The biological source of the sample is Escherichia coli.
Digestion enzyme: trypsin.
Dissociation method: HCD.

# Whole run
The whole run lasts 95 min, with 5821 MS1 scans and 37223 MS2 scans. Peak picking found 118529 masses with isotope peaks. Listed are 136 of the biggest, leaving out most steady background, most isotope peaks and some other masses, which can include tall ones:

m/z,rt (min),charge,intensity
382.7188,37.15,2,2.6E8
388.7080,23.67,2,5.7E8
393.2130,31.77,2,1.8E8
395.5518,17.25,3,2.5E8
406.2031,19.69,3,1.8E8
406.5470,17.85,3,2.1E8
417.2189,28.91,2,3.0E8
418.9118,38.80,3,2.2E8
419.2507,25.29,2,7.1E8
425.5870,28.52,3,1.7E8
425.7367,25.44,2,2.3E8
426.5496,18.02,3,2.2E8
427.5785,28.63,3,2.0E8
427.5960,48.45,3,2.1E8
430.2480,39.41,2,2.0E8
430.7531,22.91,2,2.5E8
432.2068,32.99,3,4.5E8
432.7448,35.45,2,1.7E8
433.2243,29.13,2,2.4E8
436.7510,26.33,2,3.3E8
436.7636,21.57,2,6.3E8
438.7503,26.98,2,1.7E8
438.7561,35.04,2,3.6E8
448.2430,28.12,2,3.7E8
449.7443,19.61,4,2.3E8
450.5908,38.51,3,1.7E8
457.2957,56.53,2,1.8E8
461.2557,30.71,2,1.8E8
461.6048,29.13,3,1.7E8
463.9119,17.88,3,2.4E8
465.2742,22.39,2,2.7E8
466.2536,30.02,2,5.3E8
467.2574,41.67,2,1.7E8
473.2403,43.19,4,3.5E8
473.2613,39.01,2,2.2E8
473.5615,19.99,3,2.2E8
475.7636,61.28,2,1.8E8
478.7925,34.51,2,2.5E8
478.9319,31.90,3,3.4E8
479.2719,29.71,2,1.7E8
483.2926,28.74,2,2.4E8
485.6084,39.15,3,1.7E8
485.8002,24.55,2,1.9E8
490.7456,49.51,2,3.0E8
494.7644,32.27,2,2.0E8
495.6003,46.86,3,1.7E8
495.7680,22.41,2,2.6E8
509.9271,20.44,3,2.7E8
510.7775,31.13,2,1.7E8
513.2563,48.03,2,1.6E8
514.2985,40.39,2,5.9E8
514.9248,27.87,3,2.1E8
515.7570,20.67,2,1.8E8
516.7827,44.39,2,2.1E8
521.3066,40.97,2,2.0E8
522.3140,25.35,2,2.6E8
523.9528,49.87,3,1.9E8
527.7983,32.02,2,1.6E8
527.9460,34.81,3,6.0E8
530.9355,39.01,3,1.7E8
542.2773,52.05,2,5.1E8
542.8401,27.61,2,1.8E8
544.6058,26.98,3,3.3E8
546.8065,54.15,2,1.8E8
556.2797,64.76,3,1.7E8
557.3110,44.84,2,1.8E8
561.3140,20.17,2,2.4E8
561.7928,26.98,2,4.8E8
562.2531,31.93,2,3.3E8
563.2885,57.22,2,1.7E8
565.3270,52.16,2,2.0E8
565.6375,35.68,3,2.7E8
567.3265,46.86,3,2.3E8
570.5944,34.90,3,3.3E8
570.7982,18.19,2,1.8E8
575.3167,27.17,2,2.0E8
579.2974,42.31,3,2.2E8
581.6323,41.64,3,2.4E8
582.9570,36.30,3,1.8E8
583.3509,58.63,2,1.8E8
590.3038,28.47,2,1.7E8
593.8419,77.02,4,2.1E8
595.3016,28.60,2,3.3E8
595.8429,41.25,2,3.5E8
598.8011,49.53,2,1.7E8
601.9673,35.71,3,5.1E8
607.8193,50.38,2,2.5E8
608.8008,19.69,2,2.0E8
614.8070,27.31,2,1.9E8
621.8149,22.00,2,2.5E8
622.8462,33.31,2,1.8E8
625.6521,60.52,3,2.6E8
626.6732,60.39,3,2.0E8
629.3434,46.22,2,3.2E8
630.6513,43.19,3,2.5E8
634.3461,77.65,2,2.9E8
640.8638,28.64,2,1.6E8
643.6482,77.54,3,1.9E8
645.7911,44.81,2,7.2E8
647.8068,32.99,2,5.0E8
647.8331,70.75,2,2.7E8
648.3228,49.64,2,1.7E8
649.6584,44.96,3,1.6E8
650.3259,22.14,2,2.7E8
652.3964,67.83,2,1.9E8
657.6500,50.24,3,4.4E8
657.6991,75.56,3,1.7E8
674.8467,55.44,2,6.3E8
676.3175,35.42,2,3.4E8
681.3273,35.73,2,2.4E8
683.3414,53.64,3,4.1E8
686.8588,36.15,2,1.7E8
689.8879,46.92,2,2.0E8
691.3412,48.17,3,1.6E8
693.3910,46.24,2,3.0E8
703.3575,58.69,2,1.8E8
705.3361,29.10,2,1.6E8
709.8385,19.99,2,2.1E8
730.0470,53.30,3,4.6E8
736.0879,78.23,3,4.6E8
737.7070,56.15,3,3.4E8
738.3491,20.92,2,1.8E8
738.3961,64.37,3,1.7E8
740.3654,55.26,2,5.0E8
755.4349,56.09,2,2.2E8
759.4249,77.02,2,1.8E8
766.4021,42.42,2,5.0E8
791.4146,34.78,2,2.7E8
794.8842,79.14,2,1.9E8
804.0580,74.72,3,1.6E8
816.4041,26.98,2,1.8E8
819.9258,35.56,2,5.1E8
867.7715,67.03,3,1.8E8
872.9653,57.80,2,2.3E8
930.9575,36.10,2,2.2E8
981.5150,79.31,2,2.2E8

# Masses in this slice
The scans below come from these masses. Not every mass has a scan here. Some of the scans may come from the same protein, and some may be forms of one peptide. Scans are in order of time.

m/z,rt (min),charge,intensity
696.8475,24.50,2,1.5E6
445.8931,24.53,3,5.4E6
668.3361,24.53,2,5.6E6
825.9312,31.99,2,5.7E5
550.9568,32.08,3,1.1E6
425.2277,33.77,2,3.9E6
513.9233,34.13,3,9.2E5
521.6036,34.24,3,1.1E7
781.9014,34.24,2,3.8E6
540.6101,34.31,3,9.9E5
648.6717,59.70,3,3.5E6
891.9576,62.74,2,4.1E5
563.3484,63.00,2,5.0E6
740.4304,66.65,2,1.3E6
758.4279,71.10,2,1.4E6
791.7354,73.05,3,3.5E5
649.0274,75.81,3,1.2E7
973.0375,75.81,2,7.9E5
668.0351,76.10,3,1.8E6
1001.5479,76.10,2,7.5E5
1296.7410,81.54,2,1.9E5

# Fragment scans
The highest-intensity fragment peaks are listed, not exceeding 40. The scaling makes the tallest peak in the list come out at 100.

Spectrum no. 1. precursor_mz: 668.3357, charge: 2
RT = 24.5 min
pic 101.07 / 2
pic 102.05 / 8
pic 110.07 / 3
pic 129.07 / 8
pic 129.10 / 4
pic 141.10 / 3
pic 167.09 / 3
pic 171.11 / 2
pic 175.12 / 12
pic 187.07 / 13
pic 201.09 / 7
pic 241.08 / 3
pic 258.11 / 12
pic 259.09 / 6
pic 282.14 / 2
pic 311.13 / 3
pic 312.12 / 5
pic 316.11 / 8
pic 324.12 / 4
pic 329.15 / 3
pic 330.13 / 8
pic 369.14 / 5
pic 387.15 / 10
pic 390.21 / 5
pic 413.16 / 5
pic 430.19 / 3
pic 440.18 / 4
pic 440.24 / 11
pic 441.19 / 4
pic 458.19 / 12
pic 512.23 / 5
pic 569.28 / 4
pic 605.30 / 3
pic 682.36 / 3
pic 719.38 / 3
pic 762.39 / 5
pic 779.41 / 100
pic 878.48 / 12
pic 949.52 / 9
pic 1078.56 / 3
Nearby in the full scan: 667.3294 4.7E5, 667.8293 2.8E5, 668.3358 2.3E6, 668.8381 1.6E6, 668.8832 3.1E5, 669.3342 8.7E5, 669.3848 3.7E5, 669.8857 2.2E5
Identified fragments:
175.12: y1
440.24: y4
569.28: y5
682.36: y6
779.41: y7
390.21: y7++
878.48: y8
949.52: y9
1078.56: y10
129.07: b2
258.11: b3
387.15: b4
458.19: b5
762.39: y7-NH3
369.14: b4-H2O
440.18: b5-H2O
101.07: a2
430.19: a5
171.11: internal AV
187.07: internal GE
201.09: internal EA
241.08: internal EE-H2O
259.09: internal EE
312.12: internal EEA-H2O
316.11: internal GEE
330.13: internal EEA
605.30: internal PLEAGH
102.05: imm(E)
110.07: imm(H)
Interpretation: AGEEAVPLEAGHR
Chance of being right: 99%
Source protein: Peptidase E (pepE, P0A7C7)

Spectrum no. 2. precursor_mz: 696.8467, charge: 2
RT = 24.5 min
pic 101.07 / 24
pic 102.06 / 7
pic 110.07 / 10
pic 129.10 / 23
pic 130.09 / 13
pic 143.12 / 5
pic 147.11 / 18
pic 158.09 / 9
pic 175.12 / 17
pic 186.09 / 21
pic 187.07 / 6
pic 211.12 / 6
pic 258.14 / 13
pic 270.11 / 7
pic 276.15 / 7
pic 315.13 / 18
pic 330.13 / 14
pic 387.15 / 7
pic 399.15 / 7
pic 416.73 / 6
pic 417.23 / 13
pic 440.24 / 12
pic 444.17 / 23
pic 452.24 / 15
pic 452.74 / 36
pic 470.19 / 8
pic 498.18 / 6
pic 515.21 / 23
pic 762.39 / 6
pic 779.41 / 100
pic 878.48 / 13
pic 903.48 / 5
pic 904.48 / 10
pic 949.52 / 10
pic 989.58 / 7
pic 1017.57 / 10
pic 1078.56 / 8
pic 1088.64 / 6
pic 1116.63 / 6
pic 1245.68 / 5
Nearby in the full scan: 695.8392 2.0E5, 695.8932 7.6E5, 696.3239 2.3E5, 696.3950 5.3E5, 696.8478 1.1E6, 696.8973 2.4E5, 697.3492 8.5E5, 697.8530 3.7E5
Compared with scan 1, this peptide measures about 57.02 Da heavier. Shared peaks include scan 1's y1, y4, y7, y8, y9 and y10. Shifted by that mass: scan 1's b2 to 186.09, b3 to 315.13, b4 to 444.17, b5 to 515.21.
Identified fragments:
175.12: y1
440.24: y4
779.41: y7
878.48: y8
949.52: y9
1078.56: y10
186.09: b2
315.13: b3
444.17: b4
515.21: b5
762.39: y7-NH3
101.07: a1
158.09: a2
187.07: internal GE
330.13: internal EEA
387.15: internal GEEA
102.06: imm(E)
110.07: imm(H)
Interpretation: (+57.02)-AGEEAVPLEAGHR
Chance of being right: 70%
Source protein: Peptidase E (pepE, P0A7C7), if the peptide is right

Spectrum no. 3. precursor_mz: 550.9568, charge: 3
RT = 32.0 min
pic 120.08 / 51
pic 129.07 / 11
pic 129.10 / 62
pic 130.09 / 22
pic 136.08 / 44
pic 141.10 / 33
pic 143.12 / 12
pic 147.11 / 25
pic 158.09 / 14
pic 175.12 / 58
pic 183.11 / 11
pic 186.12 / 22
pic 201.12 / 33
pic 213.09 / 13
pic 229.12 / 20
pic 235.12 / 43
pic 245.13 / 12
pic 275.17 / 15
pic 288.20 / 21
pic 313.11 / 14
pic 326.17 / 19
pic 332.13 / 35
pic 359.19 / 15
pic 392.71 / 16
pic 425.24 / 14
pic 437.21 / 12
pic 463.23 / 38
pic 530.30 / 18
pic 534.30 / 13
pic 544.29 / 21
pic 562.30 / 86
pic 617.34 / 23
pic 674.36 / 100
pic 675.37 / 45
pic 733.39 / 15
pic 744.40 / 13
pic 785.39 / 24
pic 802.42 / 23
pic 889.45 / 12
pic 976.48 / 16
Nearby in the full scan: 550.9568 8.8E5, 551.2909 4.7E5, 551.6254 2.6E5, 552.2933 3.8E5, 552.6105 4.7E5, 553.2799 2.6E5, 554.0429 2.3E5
Identified fragments:
175.12: y1
288.20: y2
530.30: y4
617.34: y5
674.36: y6
802.42: y7
889.45: y8
976.48: y9
235.12: b2
463.23: b4
562.30: b5
158.09: y1-NH3
785.39: y7-NH3
392.71: y7-H2O++
332.13: b3-H2O
544.29: b5-H2O
744.40: b7-H2O
534.30: a5
183.11: internal IS-H2O
201.12: internal IS
213.09: internal PD
229.12: internal DL
326.17: internal PDL
425.24: internal PDLV
Interpretation: HPDLVISSQGSNQLR
Chance of being right: 99%
Source protein: Protein translocase subunit SecD (secD, P0AG91)

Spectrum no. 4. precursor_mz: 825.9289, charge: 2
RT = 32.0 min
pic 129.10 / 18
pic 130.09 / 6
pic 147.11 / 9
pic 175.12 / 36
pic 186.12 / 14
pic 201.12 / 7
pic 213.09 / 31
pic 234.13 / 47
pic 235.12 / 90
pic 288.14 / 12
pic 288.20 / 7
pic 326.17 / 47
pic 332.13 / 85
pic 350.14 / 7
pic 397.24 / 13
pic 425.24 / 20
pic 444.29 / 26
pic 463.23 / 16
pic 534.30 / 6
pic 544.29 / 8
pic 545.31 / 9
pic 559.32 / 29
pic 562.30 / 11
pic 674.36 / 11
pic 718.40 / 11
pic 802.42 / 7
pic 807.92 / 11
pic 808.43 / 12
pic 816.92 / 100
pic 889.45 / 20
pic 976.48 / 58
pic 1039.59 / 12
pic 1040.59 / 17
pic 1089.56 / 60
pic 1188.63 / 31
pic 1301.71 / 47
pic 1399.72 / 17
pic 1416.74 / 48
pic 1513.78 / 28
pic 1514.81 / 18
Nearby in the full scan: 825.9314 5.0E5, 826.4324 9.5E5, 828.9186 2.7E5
Same neutral mass as scan 3, at another charge and at about the same time. Recurring here: that scan's b4, b5, y1, y2, y6, y7, y8 and y9.
Identified fragments:
175.12: y1
288.20: y2
674.36: y6
802.42: y7
889.45: y8
976.48: y9
1089.56: y10
1188.63: y11
1301.71: y12
1416.74: y13
1513.78: y14
235.12: b2
350.14: b3
463.23: b4
562.30: b5
1399.72: y13-NH3
332.13: b3-H2O
544.29: b5-H2O
534.30: a5
816.92: prec-H2O++
201.12: internal IS
213.09: internal PD
326.17: internal PDL
425.24: internal PDLV
Interpretation: HPDLVISSQGSNQLR
Chance of being right: 99%
Source protein: Protein translocase subunit SecD (secD, P0AG91)

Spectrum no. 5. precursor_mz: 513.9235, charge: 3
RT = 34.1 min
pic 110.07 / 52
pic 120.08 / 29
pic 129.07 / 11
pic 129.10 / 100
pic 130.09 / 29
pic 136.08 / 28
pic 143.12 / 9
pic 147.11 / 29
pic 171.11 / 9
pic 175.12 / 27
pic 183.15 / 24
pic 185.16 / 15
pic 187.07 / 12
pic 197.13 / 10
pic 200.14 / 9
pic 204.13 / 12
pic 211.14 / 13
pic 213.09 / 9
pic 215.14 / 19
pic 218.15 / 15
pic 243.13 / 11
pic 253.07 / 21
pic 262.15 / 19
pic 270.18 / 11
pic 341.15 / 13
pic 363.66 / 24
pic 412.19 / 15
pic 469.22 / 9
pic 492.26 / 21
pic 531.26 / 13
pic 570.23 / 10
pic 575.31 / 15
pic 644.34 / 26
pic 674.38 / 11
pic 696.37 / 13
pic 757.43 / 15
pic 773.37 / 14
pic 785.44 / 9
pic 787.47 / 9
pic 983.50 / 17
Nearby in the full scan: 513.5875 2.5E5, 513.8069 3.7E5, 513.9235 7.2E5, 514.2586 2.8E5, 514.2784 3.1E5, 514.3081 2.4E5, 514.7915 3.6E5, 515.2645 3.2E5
Identified fragments:
773.37: y6
983.50: y8
492.26: y8++
129.07: b2
110.07: imm(H)
120.08: imm(F)
Interpretation: AGEEAVPLEAGH(+57.02)RF
Chance of being right: 30%
Source protein: Peptidase E (pepE, P0A7C7), if the peptide is right

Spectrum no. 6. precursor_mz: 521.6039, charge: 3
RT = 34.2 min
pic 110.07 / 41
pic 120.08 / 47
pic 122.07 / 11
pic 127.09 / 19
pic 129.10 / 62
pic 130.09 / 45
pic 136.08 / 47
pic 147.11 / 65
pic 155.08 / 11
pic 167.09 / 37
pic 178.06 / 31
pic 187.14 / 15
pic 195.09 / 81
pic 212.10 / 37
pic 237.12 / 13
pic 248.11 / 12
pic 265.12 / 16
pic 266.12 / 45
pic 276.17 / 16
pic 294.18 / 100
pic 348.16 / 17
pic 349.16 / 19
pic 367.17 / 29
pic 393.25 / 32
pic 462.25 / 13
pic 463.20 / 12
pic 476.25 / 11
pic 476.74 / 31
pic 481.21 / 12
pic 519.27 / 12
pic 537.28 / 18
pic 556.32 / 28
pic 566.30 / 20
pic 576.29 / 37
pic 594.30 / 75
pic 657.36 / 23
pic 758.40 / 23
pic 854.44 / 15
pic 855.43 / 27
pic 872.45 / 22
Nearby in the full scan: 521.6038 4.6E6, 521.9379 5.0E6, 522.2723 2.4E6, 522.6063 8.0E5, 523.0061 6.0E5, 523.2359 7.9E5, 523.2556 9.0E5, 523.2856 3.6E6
Identified fragments:
147.11: y1
294.18: y2
393.25: y3
556.32: y4
657.36: y5
758.40: y6
872.45: y7
195.09: b2
266.12: b3
367.17: b4
537.28: b6
594.30: b7
129.10: y1-H2O
130.09: y1-NH3
276.17: y2-H2O
854.44: y7-H2O
855.43: y7-NH3
476.25: y8-H2O++
476.74: y8-NH3++
248.11: b3-H2O
349.16: b4-H2O
519.27: b6-H2O
576.29: b7-H2O
167.09: a2
566.30: a7
127.09: internal GP-CO
155.08: internal GP
212.10: internal PN
237.12: internal TY-CO
265.12: internal TY
110.07: imm(H)
120.08: imm(F)
136.08: imm(Y)
Interpretation: GHATLGGPNTTYVFK
Chance of being right: 99%
Source protein: Peptidase E (pepE, P0A7C7)

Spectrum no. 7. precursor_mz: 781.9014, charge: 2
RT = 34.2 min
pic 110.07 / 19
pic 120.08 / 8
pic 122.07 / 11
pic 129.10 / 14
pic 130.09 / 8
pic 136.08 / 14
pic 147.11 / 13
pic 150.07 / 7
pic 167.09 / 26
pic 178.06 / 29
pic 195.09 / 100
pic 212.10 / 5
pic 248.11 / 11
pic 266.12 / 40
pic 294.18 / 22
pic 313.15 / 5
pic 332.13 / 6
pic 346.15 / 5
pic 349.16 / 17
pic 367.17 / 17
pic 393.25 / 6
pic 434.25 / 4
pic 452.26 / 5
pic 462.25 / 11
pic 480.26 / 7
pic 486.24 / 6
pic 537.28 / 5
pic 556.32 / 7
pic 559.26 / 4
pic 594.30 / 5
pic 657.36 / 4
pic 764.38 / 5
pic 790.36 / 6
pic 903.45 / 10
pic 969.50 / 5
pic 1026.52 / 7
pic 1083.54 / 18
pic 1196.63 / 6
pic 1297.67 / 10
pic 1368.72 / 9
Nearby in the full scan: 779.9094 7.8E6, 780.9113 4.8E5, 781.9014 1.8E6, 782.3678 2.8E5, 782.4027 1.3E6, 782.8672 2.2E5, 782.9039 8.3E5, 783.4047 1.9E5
The same neutral mass as scan 6, in a different charge state and at about the same time. Recurring here: scan 6's b4, b6, b7, y1, y2, y3, y4 and y5.
Identified fragments:
147.11: y1
294.18: y2
393.25: y3
556.32: y4
657.36: y5
969.50: y8
1026.52: y9
1083.54: y10
1196.63: y11
1297.67: y12
1368.72: y13
195.09: b2
266.12: b3
367.17: b4
480.26: b5
537.28: b6
594.30: b7
129.10: y1-H2O
130.09: y1-NH3
248.11: b3-H2O
349.16: b4-H2O
462.25: b5-H2O
167.09: a2
452.26: a5
212.10: internal PN
313.15: internal PNT
110.07: imm(H)
120.08: imm(F)
136.08: imm(Y)
Interpretation: GHATLGGPNTTYVFK
Chance of being right: 99%
Source protein: Peptidase E (pepE, P0A7C7)

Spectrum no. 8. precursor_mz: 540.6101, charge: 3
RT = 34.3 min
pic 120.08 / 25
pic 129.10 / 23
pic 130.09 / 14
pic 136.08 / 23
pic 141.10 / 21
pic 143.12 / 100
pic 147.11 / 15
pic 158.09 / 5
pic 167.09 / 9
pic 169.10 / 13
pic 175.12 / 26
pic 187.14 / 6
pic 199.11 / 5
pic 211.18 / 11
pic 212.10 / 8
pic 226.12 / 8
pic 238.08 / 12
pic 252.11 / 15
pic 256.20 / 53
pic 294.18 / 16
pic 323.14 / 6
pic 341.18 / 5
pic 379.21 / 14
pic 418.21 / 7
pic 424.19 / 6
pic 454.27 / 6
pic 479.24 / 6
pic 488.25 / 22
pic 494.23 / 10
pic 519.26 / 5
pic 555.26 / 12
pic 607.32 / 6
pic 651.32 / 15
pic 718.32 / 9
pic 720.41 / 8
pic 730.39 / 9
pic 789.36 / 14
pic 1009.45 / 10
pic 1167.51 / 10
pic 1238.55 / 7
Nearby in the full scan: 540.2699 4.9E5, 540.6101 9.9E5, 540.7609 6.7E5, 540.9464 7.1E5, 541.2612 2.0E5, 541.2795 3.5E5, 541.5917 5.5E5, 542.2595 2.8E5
Identified fragments:
147.11: y1
294.18: y2
252.11: b2
323.14: b3
424.19: b4
651.32: b7
129.10: y1-H2O
130.09: y1-NH3
519.26: b5-H2O
212.10: internal GGP
120.08: imm(F)
136.08: imm(Y)
Interpretation: (+57.02)-GHATLGGPNTTYVFK
Chance of being right: 25%
Not ruled out: GH(+57.02)ATLGGPNTTYVFK [15%]
The site of the modification is ambiguous.
Source protein: Peptidase E (pepE, P0A7C7), if the peptide is right

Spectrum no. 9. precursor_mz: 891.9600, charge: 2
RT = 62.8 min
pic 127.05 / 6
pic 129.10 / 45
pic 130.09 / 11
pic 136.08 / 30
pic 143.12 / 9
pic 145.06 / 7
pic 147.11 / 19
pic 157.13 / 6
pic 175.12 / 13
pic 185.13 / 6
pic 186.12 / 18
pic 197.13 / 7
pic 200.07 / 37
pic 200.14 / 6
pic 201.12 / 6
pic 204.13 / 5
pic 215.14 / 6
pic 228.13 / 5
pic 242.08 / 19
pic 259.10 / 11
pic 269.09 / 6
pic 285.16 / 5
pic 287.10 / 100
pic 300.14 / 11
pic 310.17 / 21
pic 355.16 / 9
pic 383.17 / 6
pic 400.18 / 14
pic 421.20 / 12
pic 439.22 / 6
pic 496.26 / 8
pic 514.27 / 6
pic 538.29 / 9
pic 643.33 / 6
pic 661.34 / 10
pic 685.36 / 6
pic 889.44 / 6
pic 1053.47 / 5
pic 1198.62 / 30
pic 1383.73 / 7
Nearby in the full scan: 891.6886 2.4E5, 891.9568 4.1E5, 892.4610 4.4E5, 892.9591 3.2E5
Identified fragments:
147.11: y1
310.17: y2
439.22: y3
538.29: y4
685.36: y5
1198.62: y10
1383.73: y12
287.10: b2
400.18: b3
129.10: y1-H2O
130.09: y1-NH3
421.20: y3-H2O
269.09: b2-H2O
145.06: a1
259.10: a2
186.12: internal GK
197.13: internal TL-H2O
200.14: internal NI-CO
215.14: internal TL
228.13: internal NI
285.16: internal NIG
300.14: internal PMA
661.34: internal PMATLF
136.08: imm(Y)
Interpretation: (+57.02)-DNIGKPMATLFVEYK
Chance of being right: 70%
Source protein: Protein translocase subunit SecD (secD, P0AG91), if the peptide is right

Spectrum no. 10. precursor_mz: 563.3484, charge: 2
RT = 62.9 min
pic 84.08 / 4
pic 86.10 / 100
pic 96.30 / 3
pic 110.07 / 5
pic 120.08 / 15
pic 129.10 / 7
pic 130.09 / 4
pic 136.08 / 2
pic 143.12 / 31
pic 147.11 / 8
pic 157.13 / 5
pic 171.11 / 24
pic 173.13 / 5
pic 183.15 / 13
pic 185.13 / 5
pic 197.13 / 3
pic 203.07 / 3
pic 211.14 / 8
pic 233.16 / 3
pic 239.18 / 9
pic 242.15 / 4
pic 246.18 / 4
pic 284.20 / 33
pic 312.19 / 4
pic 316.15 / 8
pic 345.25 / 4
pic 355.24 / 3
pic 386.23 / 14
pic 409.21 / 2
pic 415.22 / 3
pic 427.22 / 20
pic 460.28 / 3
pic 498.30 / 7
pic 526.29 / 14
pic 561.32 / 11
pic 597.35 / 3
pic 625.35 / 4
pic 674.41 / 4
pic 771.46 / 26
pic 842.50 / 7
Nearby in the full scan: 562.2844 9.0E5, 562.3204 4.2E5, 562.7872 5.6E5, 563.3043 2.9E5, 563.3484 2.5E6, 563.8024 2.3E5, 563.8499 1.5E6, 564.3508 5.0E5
Identified fragments:
147.11: y1
246.18: y2
345.25: y3
460.28: y4
561.32: y5
674.41: y6
771.46: y7
386.23: y7++
842.50: y8
171.11: b2
284.20: b3
355.24: b4
129.10: y1-H2O
130.09: y1-NH3
143.12: a2
157.13: internal LA-CO
183.15: internal PI-CO
185.13: internal LA
211.14: internal PI
312.19: internal PIT
316.15: internal TDV
415.22: internal TDVV
427.22: internal PITD
526.29: internal PITDV
625.35: internal PITDVV
84.08: imm(K-NH3)
86.10: imm(L/I)
Interpretation: GLLAPITDVVK
Chance of being right: 99%
Source protein: Peptidase E (pepE, P0A7C7)

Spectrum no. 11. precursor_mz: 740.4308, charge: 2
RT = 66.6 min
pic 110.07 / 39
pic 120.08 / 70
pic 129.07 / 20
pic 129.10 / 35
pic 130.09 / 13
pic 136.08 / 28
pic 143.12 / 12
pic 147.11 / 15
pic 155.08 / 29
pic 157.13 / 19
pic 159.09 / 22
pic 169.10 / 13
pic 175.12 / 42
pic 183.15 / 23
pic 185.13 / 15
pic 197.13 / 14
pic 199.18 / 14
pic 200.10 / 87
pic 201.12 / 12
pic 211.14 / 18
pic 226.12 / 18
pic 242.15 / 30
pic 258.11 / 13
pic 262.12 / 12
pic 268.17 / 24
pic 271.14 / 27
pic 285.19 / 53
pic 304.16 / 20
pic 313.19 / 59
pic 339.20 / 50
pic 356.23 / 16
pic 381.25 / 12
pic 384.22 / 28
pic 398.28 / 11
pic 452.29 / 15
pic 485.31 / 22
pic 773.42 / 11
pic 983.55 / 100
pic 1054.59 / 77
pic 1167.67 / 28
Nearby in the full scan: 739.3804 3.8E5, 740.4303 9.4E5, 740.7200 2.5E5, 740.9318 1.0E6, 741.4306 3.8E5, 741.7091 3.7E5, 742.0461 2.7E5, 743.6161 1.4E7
Identified fragments:
175.12: y1
304.16: y2
773.42: y6
983.55: y8
1054.59: y9
1167.67: y10
129.07: b2
200.10: b3
313.19: b4
285.19: a4
242.15: internal GAL
339.20: internal PIQ
452.29: internal PIQI
Interpretation: AGALIAPIQIVEER
Chance of being right: 99%
Source protein: Protein translocase subunit SecD (secD, P0AG91)

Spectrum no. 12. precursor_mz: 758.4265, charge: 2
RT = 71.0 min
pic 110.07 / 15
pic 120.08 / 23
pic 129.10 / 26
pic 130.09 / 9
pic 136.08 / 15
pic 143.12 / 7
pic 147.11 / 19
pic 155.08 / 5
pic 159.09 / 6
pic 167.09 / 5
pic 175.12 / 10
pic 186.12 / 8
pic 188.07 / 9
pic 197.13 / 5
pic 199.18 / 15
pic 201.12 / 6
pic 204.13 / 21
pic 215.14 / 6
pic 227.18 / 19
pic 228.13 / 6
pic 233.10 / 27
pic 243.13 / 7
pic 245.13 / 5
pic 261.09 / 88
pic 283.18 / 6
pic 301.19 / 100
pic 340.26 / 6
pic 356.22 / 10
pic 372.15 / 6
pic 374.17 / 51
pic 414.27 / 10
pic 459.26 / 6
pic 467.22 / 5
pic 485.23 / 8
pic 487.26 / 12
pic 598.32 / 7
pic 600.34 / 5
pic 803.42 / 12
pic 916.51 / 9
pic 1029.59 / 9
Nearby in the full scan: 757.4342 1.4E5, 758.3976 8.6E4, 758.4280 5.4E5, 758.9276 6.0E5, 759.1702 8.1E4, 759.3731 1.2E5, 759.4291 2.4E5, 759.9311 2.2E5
Identified fragments:
147.11: y1
204.13: y2
301.19: y3
414.27: y4
803.42: y8
916.51: y9
1029.59: y10
261.09: b2
374.17: b3
487.26: b4
600.34: b5
129.10: y1-H2O
130.09: y1-NH3
186.12: y2-H2O
283.18: y3-H2O
233.10: a2
459.26: a4
155.08: internal PG
197.13: internal TL-H2O
199.18: internal LL-CO
201.12: internal LS
215.14: internal TL
227.18: internal LL
243.13: internal EL
340.26: internal LLL
356.22: internal ELL
Interpretation: MELLLLSNSTLPGK
Chance of being right: 99%
Source protein: Peptidase E (pepE, P0A7C7)

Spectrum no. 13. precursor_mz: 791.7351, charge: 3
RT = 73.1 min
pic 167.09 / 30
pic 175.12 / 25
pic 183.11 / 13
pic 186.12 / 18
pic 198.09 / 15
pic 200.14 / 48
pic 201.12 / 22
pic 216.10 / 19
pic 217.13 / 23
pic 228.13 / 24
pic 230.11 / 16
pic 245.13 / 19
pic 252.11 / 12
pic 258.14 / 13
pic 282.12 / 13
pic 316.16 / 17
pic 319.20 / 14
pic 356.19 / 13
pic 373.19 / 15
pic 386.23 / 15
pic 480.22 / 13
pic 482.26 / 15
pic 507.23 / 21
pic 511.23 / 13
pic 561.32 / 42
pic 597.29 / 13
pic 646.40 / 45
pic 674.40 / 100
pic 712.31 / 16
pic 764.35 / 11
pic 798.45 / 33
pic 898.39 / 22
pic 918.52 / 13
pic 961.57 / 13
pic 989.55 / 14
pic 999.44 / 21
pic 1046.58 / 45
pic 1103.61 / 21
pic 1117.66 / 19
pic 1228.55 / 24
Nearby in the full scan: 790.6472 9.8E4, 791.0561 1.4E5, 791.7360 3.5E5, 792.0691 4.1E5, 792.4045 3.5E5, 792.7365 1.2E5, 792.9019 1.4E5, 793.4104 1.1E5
Identified fragments:
319.20: y3
482.26: y4
597.29: y5
712.31: y6
898.39: y7
999.44: y8
1228.55: y10
561.32: b5
674.40: b6
386.23: b7++
918.52: b8
989.55: b9
1046.58: b10
200.14: y2-H2O
201.12: y2-NH3
646.40: a6
961.57: a9
217.13: internal PF-CO
228.13: internal AGV
230.11: internal TQ
245.13: internal PF
258.14: internal SAV
316.16: internal PFA
373.19: internal PFAG
Interpretation: RSAVFIPFAGVTQTWDDYTAK
Chance of being right: 99%
Source protein: Peptidase E (pepE, P0A7C7)

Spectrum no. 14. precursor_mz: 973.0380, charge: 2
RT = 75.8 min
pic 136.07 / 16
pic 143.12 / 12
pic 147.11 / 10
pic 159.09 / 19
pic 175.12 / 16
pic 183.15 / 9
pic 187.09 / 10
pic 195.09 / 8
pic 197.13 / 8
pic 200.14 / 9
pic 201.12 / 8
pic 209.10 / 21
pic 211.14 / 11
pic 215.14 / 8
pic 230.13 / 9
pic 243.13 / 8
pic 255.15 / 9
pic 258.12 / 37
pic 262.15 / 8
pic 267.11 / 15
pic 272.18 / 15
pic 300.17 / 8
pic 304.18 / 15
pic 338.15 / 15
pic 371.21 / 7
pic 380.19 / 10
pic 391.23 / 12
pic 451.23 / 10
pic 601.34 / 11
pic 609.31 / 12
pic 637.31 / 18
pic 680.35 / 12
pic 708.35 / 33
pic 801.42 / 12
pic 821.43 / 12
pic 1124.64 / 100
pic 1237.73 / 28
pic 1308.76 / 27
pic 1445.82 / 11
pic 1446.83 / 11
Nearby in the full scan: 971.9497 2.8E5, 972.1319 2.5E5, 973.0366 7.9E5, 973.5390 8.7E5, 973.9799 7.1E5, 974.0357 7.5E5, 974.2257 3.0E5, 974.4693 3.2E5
Identified fragments:
175.12: y1
601.34: y5
801.42: y7
1124.64: y10
1237.73: y11
1308.76: y12
1445.82: y13
258.12: b2
371.21: b3
637.31: b5
708.35: b6
821.43: b7
230.13: a2
609.31: a5
680.35: a6
183.15: internal LP-CO
209.10: internal HA
211.14: internal LP
215.14: internal LE-CO
243.13: internal LE
267.11: internal EH
272.18: internal WL-CO
300.17: internal WL
338.15: internal EHA
380.19: internal LEH
451.23: internal LEHA
159.09: imm(W)
1446.83: y13 isotope
Interpretation: AWLEHALPLIAEQLQGR
Chance of being right: 99%
Source protein: Peptidase E (pepE, P0A7C7)

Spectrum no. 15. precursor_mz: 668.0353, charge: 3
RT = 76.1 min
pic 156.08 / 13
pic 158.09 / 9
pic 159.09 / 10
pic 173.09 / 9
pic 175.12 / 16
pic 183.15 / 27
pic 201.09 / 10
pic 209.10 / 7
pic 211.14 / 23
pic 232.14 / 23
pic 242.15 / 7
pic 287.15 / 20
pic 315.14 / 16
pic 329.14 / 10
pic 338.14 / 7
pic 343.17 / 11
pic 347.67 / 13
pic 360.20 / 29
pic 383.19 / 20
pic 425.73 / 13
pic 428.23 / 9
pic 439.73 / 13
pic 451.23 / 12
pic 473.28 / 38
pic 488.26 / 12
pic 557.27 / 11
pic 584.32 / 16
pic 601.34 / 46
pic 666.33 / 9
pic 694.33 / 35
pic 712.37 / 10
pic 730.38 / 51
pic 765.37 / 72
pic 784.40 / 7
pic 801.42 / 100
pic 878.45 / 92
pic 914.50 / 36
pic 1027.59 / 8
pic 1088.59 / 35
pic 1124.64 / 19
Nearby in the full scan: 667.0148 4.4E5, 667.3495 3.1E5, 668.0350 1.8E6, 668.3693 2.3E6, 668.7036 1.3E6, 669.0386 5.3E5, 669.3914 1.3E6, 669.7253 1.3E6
Against scan 14, the neutral mass is about 57.02 Da heavier. Recurring here: scan 14's y1, y5, y7 and y10. Shifted by that mass: that scan's b2 to 315.14, b3 to 428.23, b5 to 694.33, b6 to 765.37, b7 to 878.45.
Identified fragments:
175.12: y1
232.14: y2
360.20: y3
473.28: y4
601.34: y5
730.38: y6
801.42: y7
914.50: y8
1027.59: y9
1124.64: y10
315.14: b2
428.23: b3
557.27: b4
694.33: b5
347.67: b5++
765.37: b6
383.19: b6++
878.45: b7
439.73: b7++
488.26: b8++
1088.59: b9
158.09: y1-NH3
343.17: y3-NH3
584.32: y5-NH3
712.37: y6-H2O
784.40: y7-NH3
287.15: a2
666.33: a5
173.09: internal AE-CO
183.15: internal LP-CO
201.09: internal AE
209.10: internal HA
211.14: internal LP
242.15: internal QL
329.14: internal AEQ
338.14: internal EHA
451.23: internal LEHA
159.09: imm(W)
Interpretation: (+57.02)-AWLEHALPLIAEQLQGR
Chance of being right: 75%
Source protein: Peptidase E (pepE, P0A7C7), if the peptide is right

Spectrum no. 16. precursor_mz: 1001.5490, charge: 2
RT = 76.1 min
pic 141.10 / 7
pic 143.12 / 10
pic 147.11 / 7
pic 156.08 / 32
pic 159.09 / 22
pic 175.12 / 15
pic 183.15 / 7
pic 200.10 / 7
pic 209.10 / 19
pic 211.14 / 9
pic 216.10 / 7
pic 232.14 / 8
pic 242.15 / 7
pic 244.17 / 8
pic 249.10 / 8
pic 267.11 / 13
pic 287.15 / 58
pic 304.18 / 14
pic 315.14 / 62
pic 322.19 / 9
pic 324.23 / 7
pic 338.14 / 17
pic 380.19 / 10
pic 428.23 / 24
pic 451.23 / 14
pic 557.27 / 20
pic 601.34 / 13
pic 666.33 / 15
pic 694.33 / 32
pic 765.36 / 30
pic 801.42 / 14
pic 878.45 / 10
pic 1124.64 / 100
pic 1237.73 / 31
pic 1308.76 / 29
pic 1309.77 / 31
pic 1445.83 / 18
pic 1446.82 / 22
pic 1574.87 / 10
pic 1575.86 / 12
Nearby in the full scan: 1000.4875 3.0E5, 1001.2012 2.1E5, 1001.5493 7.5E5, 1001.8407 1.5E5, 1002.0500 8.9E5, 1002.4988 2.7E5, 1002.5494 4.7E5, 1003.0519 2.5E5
Relative to scan 14, the neutral mass is about 57.02 Da heavier. Shared peaks include that scan's y1, y5, y7, y10, y11, y12 and y13. Moved by the same mass: scan 14's b2 to 315.14, b3 to 428.23, b5 to 694.33, b6 to 765.36, b7 to 878.45.
Identified fragments:
175.12: y1
232.14: y2
601.34: y5
801.42: y7
1124.64: y10
1237.73: y11
1308.76: y12
1445.83: y13
1574.87: y14
315.14: b2
428.23: b3
557.27: b4
694.33: b5
765.36: b6
878.45: b7
287.15: a2
666.33: a5
183.15: internal LP-CO
209.10: internal HA
211.14: internal LP
242.15: internal QL
249.10: internal EH-H2O
267.11: internal EH
322.19: internal HAL
324.23: internal LPL
338.14: internal EHA
380.19: internal LEH
451.23: internal LEHA
159.09: imm(W)
1309.77: y12 isotope
1446.82: y13 isotope
1575.86: y14 isotope
Interpretation: (+57.02)-AWLEHALPLIAEQLQGR
Chance of being right: 70%
Source protein: Peptidase E (pepE, P0A7C7), if the peptide is right

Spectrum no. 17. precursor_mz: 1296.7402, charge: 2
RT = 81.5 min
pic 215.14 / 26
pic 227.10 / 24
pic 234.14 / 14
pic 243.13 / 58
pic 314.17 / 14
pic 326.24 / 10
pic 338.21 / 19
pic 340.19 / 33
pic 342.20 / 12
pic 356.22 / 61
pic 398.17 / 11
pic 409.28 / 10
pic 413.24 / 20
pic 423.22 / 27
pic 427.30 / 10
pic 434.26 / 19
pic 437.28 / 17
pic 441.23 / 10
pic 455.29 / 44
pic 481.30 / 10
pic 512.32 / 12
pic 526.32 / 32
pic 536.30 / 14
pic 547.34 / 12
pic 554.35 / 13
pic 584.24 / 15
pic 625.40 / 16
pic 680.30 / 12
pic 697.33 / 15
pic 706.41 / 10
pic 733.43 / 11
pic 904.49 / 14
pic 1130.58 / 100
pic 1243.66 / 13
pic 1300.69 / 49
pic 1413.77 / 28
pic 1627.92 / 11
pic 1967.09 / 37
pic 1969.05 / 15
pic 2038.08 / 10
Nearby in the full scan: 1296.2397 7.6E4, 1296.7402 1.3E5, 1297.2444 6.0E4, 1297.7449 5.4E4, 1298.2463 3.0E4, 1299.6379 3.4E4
Identified fragments:
234.14: y2
434.26: y4
547.34: y5
733.43: y6
904.49: y8
1130.58: y10
1243.66: y11
1300.69: y12
1413.77: y13
1967.09: y18
243.13: b2
356.22: b3
455.29: b4
554.35: b5
625.40: b6
338.21: b3-H2O
437.28: b4-H2O
215.14: a2
227.10: internal PE
326.24: internal LLV
340.19: internal PEL
398.17: internal PEGN
441.23: internal PELT
584.24: internal PEGNW
697.33: internal PEGNWI
Interpretation: ELLVVAPELTIIGLPEGNWITVSK as its M+1 isotope
Chance of being right: 99%
Source protein: Peptidase E (pepE, P0A7C7)

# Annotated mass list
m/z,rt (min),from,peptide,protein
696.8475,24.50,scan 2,(+57.02)-AGEEAVPLEAGHR (uncertain),"pepE, if the peptide is right"
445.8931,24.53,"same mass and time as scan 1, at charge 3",AGEEAVPLEAGHR,pepE
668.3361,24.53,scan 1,AGEEAVPLEAGHR,pepE
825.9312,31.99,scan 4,HPDLVISSQGSNQLR,secD
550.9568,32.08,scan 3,HPDLVISSQGSNQLR,secD
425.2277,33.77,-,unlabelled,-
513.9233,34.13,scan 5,AGEEAVPLEAGH(+57.02)RF (only a guess),"pepE, if the peptide is right"
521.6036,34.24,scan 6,GHATLGGPNTTYVFK,pepE
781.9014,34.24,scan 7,GHATLGGPNTTYVFK,pepE
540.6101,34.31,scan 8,(+57.02)-GHATLGGPNTTYVFK (only a guess),"pepE, if the peptide is right"
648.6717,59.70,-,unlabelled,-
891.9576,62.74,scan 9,(+57.02)-DNIGKPMATLFVEYK (uncertain),"secD, if the peptide is right"
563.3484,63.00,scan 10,GLLAPITDVVK,pepE
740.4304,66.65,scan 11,AGALIAPIQIVEER,secD
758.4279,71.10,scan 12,MELLLLSNSTLPGK,pepE
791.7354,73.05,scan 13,RSAVFIPFAGVTQTWDDYTAK,pepE
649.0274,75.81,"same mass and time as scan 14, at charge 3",AWLEHALPLIAEQLQGR,pepE
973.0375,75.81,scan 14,AWLEHALPLIAEQLQGR,pepE
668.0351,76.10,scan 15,(+57.02)-AWLEHALPLIAEQLQGR (uncertain),"pepE, if the peptide is right"
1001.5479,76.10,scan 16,(+57.02)-AWLEHALPLIAEQLQGR (uncertain),"pepE, if the peptide is right"
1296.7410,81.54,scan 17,ELLVVAPELTIIGLPEGNWITVSK as its M+1 isotope,pepE

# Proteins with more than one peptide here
- Scans 1, 6, 7, 10, 12, 13, 14 and 17: 7 peptides of Peptidase E (pepE, P0A7C7). These scans cover residues 1-52, 101-111 and 177-228 of its 229 residues. Scans 2, 5, 8, 15 and 16 may belong here too.
- Scans 3, 4 and 11: 2 peptides of Protein translocase subunit SecD (secD, P0AG91). These scans cover residues 197-211 and 426-439 of its 615 residues. Scan 9 may belong here too.